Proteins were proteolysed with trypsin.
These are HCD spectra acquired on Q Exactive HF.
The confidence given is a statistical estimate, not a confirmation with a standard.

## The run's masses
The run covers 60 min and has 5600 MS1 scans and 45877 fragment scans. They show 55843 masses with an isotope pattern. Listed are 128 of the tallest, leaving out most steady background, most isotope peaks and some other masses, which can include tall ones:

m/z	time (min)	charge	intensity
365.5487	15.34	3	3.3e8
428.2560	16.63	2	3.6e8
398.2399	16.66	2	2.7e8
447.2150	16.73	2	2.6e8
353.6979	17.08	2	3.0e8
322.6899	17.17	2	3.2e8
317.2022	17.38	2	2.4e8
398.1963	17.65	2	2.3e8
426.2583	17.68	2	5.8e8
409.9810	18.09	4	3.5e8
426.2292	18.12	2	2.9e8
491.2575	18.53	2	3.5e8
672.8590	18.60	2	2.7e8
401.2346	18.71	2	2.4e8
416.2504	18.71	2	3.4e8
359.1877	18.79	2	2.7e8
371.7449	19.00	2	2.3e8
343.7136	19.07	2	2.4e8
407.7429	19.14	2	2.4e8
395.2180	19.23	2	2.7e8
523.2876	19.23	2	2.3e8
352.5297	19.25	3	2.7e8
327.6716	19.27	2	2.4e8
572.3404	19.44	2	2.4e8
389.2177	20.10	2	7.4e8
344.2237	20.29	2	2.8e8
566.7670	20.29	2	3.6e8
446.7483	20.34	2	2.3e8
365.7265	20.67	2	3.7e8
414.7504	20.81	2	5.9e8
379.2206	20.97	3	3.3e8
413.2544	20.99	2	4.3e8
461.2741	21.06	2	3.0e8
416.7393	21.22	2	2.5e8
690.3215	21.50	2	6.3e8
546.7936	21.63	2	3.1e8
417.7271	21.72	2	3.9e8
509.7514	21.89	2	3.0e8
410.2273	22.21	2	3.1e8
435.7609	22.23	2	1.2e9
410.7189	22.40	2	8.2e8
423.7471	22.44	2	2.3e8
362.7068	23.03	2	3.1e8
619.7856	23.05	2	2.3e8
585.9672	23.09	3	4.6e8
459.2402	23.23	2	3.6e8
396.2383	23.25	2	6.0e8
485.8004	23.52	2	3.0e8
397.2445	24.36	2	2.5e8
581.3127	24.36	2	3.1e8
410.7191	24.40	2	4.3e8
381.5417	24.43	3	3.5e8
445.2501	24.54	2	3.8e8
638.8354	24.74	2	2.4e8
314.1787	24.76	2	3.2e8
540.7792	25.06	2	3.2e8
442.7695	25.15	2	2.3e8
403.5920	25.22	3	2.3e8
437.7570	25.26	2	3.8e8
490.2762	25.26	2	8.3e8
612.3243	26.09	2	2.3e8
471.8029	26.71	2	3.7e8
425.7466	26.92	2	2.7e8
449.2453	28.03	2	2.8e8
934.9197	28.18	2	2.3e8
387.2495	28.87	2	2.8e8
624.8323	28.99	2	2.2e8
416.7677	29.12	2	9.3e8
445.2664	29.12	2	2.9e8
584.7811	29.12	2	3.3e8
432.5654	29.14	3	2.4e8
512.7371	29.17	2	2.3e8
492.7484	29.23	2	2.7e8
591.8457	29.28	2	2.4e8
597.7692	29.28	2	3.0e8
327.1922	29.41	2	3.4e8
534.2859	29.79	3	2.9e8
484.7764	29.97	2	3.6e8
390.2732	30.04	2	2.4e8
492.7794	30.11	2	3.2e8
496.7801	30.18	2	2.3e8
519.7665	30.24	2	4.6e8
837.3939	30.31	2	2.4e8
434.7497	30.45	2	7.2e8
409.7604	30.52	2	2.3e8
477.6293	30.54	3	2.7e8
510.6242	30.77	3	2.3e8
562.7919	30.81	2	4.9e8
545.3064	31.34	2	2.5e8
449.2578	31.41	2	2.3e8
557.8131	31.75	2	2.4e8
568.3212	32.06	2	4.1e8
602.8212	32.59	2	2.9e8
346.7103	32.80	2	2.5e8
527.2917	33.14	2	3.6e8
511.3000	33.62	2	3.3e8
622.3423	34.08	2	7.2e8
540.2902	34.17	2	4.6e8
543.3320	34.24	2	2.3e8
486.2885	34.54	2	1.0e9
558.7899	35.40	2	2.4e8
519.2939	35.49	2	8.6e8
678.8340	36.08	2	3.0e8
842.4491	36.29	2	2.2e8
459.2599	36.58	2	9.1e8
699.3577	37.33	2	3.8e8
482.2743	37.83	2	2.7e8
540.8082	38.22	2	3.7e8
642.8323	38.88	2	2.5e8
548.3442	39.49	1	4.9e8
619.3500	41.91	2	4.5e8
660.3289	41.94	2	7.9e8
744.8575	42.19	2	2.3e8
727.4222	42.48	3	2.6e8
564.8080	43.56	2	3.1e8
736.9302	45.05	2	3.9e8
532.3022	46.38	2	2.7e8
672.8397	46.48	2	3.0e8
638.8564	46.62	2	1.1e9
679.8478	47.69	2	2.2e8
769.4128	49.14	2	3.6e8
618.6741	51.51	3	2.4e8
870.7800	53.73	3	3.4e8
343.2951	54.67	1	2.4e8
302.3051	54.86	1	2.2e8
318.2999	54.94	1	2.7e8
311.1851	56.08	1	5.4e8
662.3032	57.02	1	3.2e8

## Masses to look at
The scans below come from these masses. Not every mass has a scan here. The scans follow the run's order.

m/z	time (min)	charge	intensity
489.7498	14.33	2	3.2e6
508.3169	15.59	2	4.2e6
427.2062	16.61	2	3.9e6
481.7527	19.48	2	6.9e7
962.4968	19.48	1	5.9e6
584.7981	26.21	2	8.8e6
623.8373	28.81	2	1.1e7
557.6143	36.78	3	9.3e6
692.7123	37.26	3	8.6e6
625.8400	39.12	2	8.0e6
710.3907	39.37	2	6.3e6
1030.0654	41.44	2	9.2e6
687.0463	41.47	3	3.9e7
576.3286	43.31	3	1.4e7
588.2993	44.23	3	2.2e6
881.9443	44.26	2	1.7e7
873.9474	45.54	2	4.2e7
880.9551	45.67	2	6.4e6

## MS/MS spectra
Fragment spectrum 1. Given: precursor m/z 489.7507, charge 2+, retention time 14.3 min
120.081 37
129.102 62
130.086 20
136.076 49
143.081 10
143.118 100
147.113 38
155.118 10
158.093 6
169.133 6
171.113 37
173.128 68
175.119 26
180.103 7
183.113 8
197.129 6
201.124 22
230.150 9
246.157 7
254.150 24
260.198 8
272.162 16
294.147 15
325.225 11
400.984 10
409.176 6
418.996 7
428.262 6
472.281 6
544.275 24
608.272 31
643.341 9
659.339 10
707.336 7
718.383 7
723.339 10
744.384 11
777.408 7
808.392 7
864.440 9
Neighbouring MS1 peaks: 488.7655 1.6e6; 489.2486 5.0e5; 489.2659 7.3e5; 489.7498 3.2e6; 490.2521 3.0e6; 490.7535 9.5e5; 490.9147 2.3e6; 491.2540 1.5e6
Possible peptides:
  GLTVAQDM(+15.99)K (0.99)
Peak annotations: 129.102 y1-H2O+ | 130.086 y1-NH3+ | 143.118 a2+ | 147.113 y1+ | 171.113 b2+ | 230.150 y2-CH4SO+ | 254.150 b3-H2O+ | 272.162 b3+ | 294.147 y2+ | 409.176 y3+ | 544.275 y5-CH4SO+ | 608.272 y5+ | 643.341 y6-CH4SO+ | 707.336 y6+ | 744.384 y7-CH4SO+ | 808.392 y7+

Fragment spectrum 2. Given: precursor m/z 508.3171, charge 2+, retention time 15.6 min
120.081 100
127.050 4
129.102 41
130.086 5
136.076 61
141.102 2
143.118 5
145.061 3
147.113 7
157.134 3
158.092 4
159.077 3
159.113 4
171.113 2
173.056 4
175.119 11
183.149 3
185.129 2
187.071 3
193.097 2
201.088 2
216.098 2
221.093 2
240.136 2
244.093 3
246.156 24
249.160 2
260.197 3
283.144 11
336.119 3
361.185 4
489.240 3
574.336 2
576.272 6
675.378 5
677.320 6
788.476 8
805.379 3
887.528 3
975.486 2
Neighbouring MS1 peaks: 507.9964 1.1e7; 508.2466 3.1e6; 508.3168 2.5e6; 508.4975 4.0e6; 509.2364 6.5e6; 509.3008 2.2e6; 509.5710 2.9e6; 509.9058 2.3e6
Possible peptides:
  KVLTASGALR (0.90)
Peak annotations: 158.092 y1-NH3+ | 175.119 y1+ | 574.336 y6+ | 675.378 y7+ | 788.476 y8+ | 887.528 y9+

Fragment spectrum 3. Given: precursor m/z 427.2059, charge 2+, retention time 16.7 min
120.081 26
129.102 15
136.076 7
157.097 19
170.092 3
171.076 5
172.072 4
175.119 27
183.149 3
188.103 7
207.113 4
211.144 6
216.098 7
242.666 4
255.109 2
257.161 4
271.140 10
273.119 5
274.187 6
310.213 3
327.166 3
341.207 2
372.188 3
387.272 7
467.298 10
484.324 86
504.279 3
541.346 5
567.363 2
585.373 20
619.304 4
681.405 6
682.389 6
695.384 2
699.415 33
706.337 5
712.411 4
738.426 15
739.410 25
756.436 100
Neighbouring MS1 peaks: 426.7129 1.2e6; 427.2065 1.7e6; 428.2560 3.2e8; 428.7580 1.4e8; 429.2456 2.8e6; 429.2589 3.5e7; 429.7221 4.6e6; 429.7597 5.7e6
Possible peptides:
  FSDTIDR (0.90)
Peak annotations: 120.081 imm. F | 175.119 y1+ | 207.113 a2+ | 273.119 y2-NH3+ | 504.279 y4+ | 619.304 y5+ | 706.337 y6+

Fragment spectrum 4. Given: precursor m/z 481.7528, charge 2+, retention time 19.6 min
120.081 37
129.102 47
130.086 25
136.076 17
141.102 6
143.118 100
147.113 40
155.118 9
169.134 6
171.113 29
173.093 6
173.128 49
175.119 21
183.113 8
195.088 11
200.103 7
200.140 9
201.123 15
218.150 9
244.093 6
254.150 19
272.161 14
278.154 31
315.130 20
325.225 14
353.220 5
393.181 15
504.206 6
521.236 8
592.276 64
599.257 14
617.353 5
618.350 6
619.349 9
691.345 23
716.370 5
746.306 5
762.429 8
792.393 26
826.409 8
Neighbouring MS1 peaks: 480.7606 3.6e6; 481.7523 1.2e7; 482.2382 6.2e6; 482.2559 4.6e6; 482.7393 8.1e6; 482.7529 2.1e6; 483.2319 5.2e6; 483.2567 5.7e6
Relative to scan 1, this peptide measures about 16.00 Da lighter. Shared peaks include scan 1's b2+, b3+ and y1+. Shifted by that mass: that scan's y2+ to 278.154, y3+ to 393.181, y5+ to 592.276, y6+ to 691.345, y7+ to 792.393.
Possible peptides:
  GLTVAQDMK (0.99)
Peak annotations: 129.102 y1-H2O+ | 130.086 y1-NH3+ | 143.118 a2+ | 147.113 y1+ | 171.113 b2+ | 173.128 TV-CO internal | 183.113 TV-H2O internal | 200.103 AQ internal | 201.123 TV internal | 244.093 QD internal | 254.150 b3-H2O+ | 272.161 b3+ | 278.154 y2+ | 315.130 AQD internal | 353.220 b4-H2O+ | 393.181 y3+ | 521.236 y4+ | 592.276 y5+ | 691.345 y6+ | 792.393 y7+

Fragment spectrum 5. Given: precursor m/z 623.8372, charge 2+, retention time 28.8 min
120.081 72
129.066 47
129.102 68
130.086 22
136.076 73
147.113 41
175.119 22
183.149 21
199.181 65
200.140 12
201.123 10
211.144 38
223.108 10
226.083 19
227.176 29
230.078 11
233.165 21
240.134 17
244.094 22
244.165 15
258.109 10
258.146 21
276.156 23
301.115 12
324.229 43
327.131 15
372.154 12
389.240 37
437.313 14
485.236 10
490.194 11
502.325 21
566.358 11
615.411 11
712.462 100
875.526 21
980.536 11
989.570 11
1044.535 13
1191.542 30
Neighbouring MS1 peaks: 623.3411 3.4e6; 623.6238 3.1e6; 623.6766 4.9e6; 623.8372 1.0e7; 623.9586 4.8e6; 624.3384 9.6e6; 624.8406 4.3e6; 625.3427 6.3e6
Possible peptides:
  GAENYPLIIEK (0.99)
Peak annotations: 129.066 b2+ | 129.102 y1-H2O+ | 130.086 y1-NH3+ | 136.076 imm. Y | 147.113 y1+ | 183.149 PL-CO internal | 199.181 LI-CO internal | 211.144 PL internal | 226.083 EN-H2O internal | 227.176 LI internal | 244.094 EN internal | 258.109 b3+ | 258.146 y2-H2O+ | 276.156 y2+ | 324.229 PLI internal | 372.154 b4+ | 389.240 y3+ | 437.313 PLII internal | 502.325 y4+ | 566.358 PLIIE internal | 615.411 y5+ | 712.462 y6+ | 875.526 y7+ | 989.570 y8+

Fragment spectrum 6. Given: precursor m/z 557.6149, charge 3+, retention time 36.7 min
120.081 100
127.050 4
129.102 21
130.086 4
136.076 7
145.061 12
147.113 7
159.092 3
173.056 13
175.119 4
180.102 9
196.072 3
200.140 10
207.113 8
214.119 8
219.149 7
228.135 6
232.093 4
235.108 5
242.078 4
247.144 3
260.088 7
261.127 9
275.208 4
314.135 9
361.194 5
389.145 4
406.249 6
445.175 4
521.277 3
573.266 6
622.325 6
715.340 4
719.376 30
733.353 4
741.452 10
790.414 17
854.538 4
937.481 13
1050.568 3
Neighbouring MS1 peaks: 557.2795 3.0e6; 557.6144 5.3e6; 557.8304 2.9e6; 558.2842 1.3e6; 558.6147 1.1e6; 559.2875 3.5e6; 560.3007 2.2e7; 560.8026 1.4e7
Possible peptides:
  DGSFVNLFAPTDMKK selected as M+1 (0.99)
Peak annotations: 120.081 imm. F | 129.102 y1-H2O+ | 130.086 y1-NH3+ | 145.061 a2+ | 147.113 y1+ | 173.056 b2+ | 200.140 NL-CO internal | 207.113 SF-CO internal | 214.119 VN internal | 219.149 FV-CO internal | 228.135 NL internal | 232.093 a3+ | 235.108 SF internal | 242.078 b3-H2O+ | 247.144 FV internal | 260.088 b3+ | 275.208 y2+ | 314.135 PTD internal | 389.145 b4-H2O+ | 406.249 y3+ | 445.175 PTDM internal | 521.277 y4+ | 622.325 y5+ | 715.340 b7-H2O+ | 719.376 y6+ | 733.353 b7+ | 790.414 y7+ | 937.481 y8+ | 1050.568 y9+

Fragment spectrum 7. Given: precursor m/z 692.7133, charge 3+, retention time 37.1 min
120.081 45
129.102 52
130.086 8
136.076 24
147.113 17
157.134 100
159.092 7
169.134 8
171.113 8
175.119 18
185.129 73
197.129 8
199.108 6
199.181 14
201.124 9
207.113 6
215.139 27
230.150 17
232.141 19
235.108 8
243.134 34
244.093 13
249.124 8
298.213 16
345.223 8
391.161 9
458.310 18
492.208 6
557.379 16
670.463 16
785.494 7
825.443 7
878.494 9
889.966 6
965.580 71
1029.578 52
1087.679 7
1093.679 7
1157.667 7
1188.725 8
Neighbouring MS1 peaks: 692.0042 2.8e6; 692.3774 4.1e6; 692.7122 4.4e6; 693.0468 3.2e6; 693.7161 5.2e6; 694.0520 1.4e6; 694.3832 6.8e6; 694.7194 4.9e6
Possible peptides:
  ALIEFDQTKPM(+15.99)DIVLIGR selected as M+1 (0.98)
Peak annotations: 120.081 imm. F | 157.134 a2+ | 171.113 IG internal | 175.119 y1+ | 185.129 b2+ | 215.139 IE-CO internal | 230.150 TK internal | 232.141 y2+ | 243.134 IE internal | 244.093 DQ internal | 298.213 b3+ | 345.223 y3+ | 391.161 FDQ internal | 458.310 y4+ | 492.208 FDQT internal | 557.379 y5+ | 670.463 y6+ | 785.494 y7+ | 965.580 y9-CH4SO+ | 1029.578 y9+ | 1093.679 y10-CH4SO+ | 1157.667 y10+

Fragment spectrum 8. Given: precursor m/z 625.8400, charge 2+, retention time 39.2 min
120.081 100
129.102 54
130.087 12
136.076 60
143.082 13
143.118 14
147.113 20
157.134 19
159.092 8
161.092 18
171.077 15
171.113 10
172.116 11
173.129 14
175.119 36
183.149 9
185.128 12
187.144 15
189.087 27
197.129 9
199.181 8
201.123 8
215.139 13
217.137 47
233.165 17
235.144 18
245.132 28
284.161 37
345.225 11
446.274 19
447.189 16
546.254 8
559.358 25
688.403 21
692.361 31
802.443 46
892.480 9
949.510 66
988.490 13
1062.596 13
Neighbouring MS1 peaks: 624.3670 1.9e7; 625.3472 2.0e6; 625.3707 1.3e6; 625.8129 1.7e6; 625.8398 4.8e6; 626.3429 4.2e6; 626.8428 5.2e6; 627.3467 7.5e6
Possible peptides:
  STIFNELTGIR (0.99)
Peak annotations: 120.081 imm. F | 143.118 GI-CO internal | 161.092 a2+ | 171.077 b2-H2O+ | 171.113 GI internal | 175.119 y1+ | 187.144 TI-CO internal | 189.087 b2+ | 197.129 TI-H2O internal | 215.139 TI internal | 284.161 b3-H2O+ | 345.225 y3+ | 446.274 y4+ | 546.254 b5-NH3+ | 559.358 y5+ | 688.403 y6+ | 802.443 y7+ | 949.510 y8+ | 1062.596 y9+

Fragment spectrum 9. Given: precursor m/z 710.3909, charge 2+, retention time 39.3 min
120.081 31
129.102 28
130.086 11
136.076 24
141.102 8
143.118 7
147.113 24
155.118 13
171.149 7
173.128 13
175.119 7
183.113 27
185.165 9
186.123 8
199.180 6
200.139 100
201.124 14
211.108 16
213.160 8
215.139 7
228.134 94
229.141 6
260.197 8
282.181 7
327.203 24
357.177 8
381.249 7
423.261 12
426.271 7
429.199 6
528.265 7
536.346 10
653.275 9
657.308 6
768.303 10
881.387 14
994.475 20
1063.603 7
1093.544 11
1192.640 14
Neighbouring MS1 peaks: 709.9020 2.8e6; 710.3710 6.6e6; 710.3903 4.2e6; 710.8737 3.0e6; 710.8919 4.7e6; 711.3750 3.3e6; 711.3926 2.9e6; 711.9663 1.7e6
Possible peptides:
  NLEDAELVIYLK (0.99)
Peak annotations: 129.102 y1-H2O+ | 130.086 y1-NH3+ | 136.076 imm. Y | 147.113 y1+ | 185.165 LV-CO internal | 200.139 a2+ | 211.108 b2-NH3+ | 213.160 LV internal | 228.134 b2+ | 260.197 y2+ | 357.177 b3+ | 423.261 y3+ | 429.199 LEDA internal | 536.346 y4+ | 1063.603 y9+ | 1192.640 y10+
Further peaks fit a co-eluting peptide: LNVVILDFDDEK, 2+, precursor 710.37. Ions: 327.203 b3+ | 426.271 b4+ | 653.275 y5+ | 768.303 y6+ | 881.387 y7+ | 994.475 y8+ | 1093.544 y9+

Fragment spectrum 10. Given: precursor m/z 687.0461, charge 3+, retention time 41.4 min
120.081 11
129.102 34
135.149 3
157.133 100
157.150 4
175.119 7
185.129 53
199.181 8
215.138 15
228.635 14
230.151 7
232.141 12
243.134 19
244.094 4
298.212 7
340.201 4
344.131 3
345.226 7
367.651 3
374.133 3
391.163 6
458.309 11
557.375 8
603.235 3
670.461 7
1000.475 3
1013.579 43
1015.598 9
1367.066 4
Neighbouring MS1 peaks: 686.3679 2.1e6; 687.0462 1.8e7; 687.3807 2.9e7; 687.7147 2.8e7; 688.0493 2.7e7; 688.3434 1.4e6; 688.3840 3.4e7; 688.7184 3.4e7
Possible peptides:
  ALIEFDQTKPMDIVLIGR (0.99)
Peak annotations: 120.081 imm. F | 157.133 a2+ | 175.119 y1+ | 185.129 b2+ | 215.138 IE-CO internal | 230.151 TK internal | 232.141 y2+ | 243.134 IE internal | 244.094 DQ internal | 298.212 b3+ | 345.226 y3+ | 391.163 FDQ internal | 458.309 y4+ | 557.375 y5+ | 670.461 y6+ | 1013.579 y9+

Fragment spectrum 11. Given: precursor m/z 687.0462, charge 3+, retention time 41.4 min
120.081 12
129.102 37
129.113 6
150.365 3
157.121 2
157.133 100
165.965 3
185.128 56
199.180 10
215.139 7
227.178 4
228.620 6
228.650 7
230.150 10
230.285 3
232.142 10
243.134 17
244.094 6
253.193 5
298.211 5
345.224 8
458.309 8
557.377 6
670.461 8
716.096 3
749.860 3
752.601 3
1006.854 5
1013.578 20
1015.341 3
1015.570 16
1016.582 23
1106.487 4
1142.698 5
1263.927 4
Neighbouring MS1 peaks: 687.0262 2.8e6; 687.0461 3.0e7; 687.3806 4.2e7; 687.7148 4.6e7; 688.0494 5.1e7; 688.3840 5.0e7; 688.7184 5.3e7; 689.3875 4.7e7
Same precursor as scan 10 and at about the same time. The peaks in common include scan 10's b2+, b3+, y2+, y3+, y4+, y5+, y6+ and y9+.
Possible peptides:
  ALIEFDQTKPMDIVLIGR (0.90)
Peak annotations: 120.081 imm. F | 129.113 imm. R | 157.133 a2+ | 185.128 b2+ | 199.180 LI-CO internal | 215.139 IE-CO internal | 227.178 LI internal | 230.150 TK internal | 232.142 y2+ | 243.134 IE internal | 244.094 DQ internal | 298.211 b3+ | 345.224 y3+ | 458.309 y4+ | 557.377 y5+ | 670.461 y6+ | 1013.578 y9+

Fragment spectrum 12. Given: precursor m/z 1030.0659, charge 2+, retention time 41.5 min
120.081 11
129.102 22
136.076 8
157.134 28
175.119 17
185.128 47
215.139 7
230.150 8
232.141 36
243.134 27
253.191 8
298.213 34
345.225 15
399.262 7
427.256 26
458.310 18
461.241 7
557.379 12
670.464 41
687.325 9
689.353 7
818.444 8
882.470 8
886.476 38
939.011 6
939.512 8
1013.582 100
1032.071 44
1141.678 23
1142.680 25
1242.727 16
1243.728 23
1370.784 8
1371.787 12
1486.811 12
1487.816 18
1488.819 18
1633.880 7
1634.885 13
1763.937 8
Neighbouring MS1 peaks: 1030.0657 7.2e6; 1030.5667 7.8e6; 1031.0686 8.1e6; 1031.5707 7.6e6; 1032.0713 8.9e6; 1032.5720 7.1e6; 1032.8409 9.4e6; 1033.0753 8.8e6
The same neutral mass as scan 11, at another charge and at about the same time. Shared peaks include scan 11's b2+, b3+, y2+, y3+, y4+, y5+, y6+ and y9+.
Possible peptides:
  ALIEFDQTKPMDIVLIGR (0.99)
Peak annotations: 120.081 imm. F | 157.134 a2+ | 175.119 y1+ | 185.128 b2+ | 215.139 IE-CO internal | 230.150 TK internal | 232.141 y2+ | 243.134 IE internal | 298.213 b3+ | 345.225 y3+ | 399.262 a4+ | 427.256 b4+ | 458.310 y4+ | 557.379 y5+ | 670.464 y6+ | 689.353 b6+ | 1013.582 y9+ | 1141.678 y10+ | 1142.680 y10+ iso1 | 1242.727 y11+ | 1243.728 y11+ iso1 | 1370.784 y12+ | 1371.787 y12+ iso1

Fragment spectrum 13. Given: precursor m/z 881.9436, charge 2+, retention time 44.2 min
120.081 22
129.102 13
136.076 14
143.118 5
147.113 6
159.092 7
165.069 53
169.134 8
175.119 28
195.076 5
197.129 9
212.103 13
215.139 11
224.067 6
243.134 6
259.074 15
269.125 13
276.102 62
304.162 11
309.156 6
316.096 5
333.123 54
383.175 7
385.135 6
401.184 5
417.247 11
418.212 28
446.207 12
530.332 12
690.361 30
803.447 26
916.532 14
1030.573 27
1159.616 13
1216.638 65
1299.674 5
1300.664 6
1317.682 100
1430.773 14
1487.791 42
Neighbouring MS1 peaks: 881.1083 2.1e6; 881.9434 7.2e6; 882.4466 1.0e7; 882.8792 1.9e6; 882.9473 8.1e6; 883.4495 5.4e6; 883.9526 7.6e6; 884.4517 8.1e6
Possible peptides:
  M(+15.99)QGITGENLLC(+57.02)LLER (0.99)
Peak annotations: 175.119 y1+ | 197.129 IT-H2O internal | 212.103 b2-CH4SO+ | 215.139 IT internal | 243.134 LE internal | 259.074 b2-NH3+ | 269.125 b3-CH4SO+ | 276.102 b2+ | 304.162 y2+ | 316.096 b3-NH3+ | 333.123 b3+ | 417.247 y3+ | 418.212 a4+ | 446.207 b4+ | 530.332 y4+ | 690.361 y5+ | 803.447 y6+ | 916.532 y7+ | 1030.573 y8+ | 1159.616 y9+ | 1216.638 y10+ | 1299.674 y11-H2O+ | 1300.664 y11-NH3+ | 1317.682 y11+ | 1430.773 y12+ | 1487.791 y13+

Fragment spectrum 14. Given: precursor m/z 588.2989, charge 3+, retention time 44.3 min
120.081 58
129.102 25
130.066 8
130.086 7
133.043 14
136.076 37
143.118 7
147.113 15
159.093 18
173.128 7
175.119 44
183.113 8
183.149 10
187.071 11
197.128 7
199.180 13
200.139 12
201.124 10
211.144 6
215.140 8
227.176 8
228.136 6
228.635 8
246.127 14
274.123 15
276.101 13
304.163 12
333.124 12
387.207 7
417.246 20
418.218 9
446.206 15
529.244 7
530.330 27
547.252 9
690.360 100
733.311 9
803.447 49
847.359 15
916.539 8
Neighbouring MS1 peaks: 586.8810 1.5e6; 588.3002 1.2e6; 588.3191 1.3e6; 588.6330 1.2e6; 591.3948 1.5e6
Same neutral mass as scan 13, at another charge and at about the same time. Shared peaks include scan 13's b4+, y1+, y2+, y3+, y4+, y5+, y6+ and y7+.
Possible peptides:
  M(+15.99)QGITGENLLC(+57.02)LLER (0.99)
Peak annotations: 133.043 imm. C(cam) | 175.119 y1+ | 187.071 GE internal | 197.128 IT-H2O internal | 199.180 LL-CO internal | 200.139 NL-CO internal | 215.140 IT internal | 227.176 LL internal | 228.136 NL internal | 246.127 LC(+57.02)-CO internal | 274.123 LC(+57.02) internal | 276.101 b2+ | 304.163 y2+ | 333.124 b3+ | 387.207 LLC(+57.02) internal | 417.246 y3+ | 446.206 b4+ | 529.244 b5-H2O+ | 530.330 y4+ | 547.252 b5+ | 690.360 y5+ | 733.311 b7+ | 803.447 y6+ | 847.359 b8+ | 916.539 y7+

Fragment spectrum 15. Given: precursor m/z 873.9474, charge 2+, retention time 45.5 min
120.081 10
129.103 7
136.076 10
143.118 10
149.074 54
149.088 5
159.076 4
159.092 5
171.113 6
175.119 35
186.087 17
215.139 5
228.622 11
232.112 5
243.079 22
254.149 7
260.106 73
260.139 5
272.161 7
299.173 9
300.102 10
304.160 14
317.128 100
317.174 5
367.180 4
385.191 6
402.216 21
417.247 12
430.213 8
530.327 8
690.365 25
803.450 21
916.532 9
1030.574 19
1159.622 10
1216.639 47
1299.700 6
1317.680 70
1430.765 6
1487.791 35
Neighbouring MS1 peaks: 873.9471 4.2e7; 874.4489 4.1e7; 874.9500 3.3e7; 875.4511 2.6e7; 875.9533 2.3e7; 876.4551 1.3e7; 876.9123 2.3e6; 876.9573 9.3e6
Relative to scan 13, the neutral mass is about 15.99 Da lighter. The peaks in common include that scan's y6+, y7+, y8+, y9+, y10+, y11+, y12+ and y13+. Moved by the same mass: that scan's b2+ to 260.106, b3+ to 317.128, b4+ to 430.213.
Possible peptides:
  MQGITGENLLC(+57.02)LLER (0.99)
Peak annotations: 143.118 GI-CO internal | 159.076 TG internal | 171.113 GI internal | 175.119 y1+ | 186.087 QG internal | 215.139 IT internal | 232.112 a2+ | 243.079 b2-NH3+ | 254.149 GIT-H2O internal | 260.106 b2+ | 272.161 GIT internal | 299.173 QGI internal | 300.102 b3-NH3+ | 304.160 y2+ | 317.128 b3+ | 402.216 a4+ | 417.247 y3+ | 430.213 b4+ | 530.327 y4+ | 690.365 y5+ | 803.450 y6+ | 916.532 y7+ | 1030.574 y8+ | 1159.622 y9+ | 1216.639 y10+ | 1317.680 y11+ | 1430.765 y12+ | 1487.791 y13+

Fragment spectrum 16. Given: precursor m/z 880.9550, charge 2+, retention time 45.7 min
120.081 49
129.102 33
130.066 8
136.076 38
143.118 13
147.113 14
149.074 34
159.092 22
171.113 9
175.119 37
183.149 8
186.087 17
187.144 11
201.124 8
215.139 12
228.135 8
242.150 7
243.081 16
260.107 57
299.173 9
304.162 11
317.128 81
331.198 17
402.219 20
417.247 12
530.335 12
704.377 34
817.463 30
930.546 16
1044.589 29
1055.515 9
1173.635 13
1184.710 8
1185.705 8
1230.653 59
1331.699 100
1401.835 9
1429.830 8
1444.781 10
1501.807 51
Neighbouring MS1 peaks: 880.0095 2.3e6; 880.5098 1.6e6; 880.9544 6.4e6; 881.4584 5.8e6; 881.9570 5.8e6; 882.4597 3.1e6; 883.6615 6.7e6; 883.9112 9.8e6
Relative to scan 15, this peptide measures about 14.02 Da heavier. The peaks in common include scan 15's b2+, b3+, y1+, y2+, y3+ and y4+. Moved by the same mass: scan 15's y5+ to 704.377, y6+ to 817.463, y7+ to 930.546, y8+ to 1044.589, y9+ to 1173.635.
Possible peptides:
  MQGITGENLLC(+71.04)LLER (0.90)
Peak annotations: 143.118 GI-CO internal | 171.113 GI internal | 175.119 y1+ | 186.087 QG internal | 187.144 IT-CO internal | 215.139 IT internal | 228.135 NL internal | 243.081 b2-NH3+ | 260.107 b2+ | 299.173 QGI internal | 304.162 y2+ | 317.128 b3+ | 417.247 y3+ | 530.335 y4+ | 704.377 y5+ | 817.463 y6+ | 930.546 y7+ | 1044.589 y8+ | 1173.635 y9+ | 1230.653 y10+ | 1331.699 y11+ | 1444.781 y12+ | 1501.807 y13+

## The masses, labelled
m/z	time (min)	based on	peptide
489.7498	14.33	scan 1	GLTVAQDM(+15.99)K
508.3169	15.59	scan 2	KVLTASGALR
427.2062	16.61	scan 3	FSDTIDR
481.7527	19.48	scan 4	GLTVAQDMK
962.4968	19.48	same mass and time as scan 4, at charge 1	GLTVAQDMK
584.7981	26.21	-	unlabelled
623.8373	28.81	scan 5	GAENYPLIIEK
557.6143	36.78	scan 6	DGSFVNLFAPTDMKK selected as M+1
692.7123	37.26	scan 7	ALIEFDQTKPM(+15.99)DIVLIGR selected as M+1
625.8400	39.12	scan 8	STIFNELTGIR
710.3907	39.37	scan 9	NLEDAELVIYLK
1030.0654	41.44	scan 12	ALIEFDQTKPMDIVLIGR
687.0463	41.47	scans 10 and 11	ALIEFDQTKPMDIVLIGR
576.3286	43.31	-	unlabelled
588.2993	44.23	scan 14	M(+15.99)QGITGENLLC(+57.02)LLER
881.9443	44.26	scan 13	M(+15.99)QGITGENLLC(+57.02)LLER
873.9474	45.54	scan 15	MQGITGENLLC(+57.02)LLER
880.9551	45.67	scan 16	MQGITGENLLC(+71.04)LLER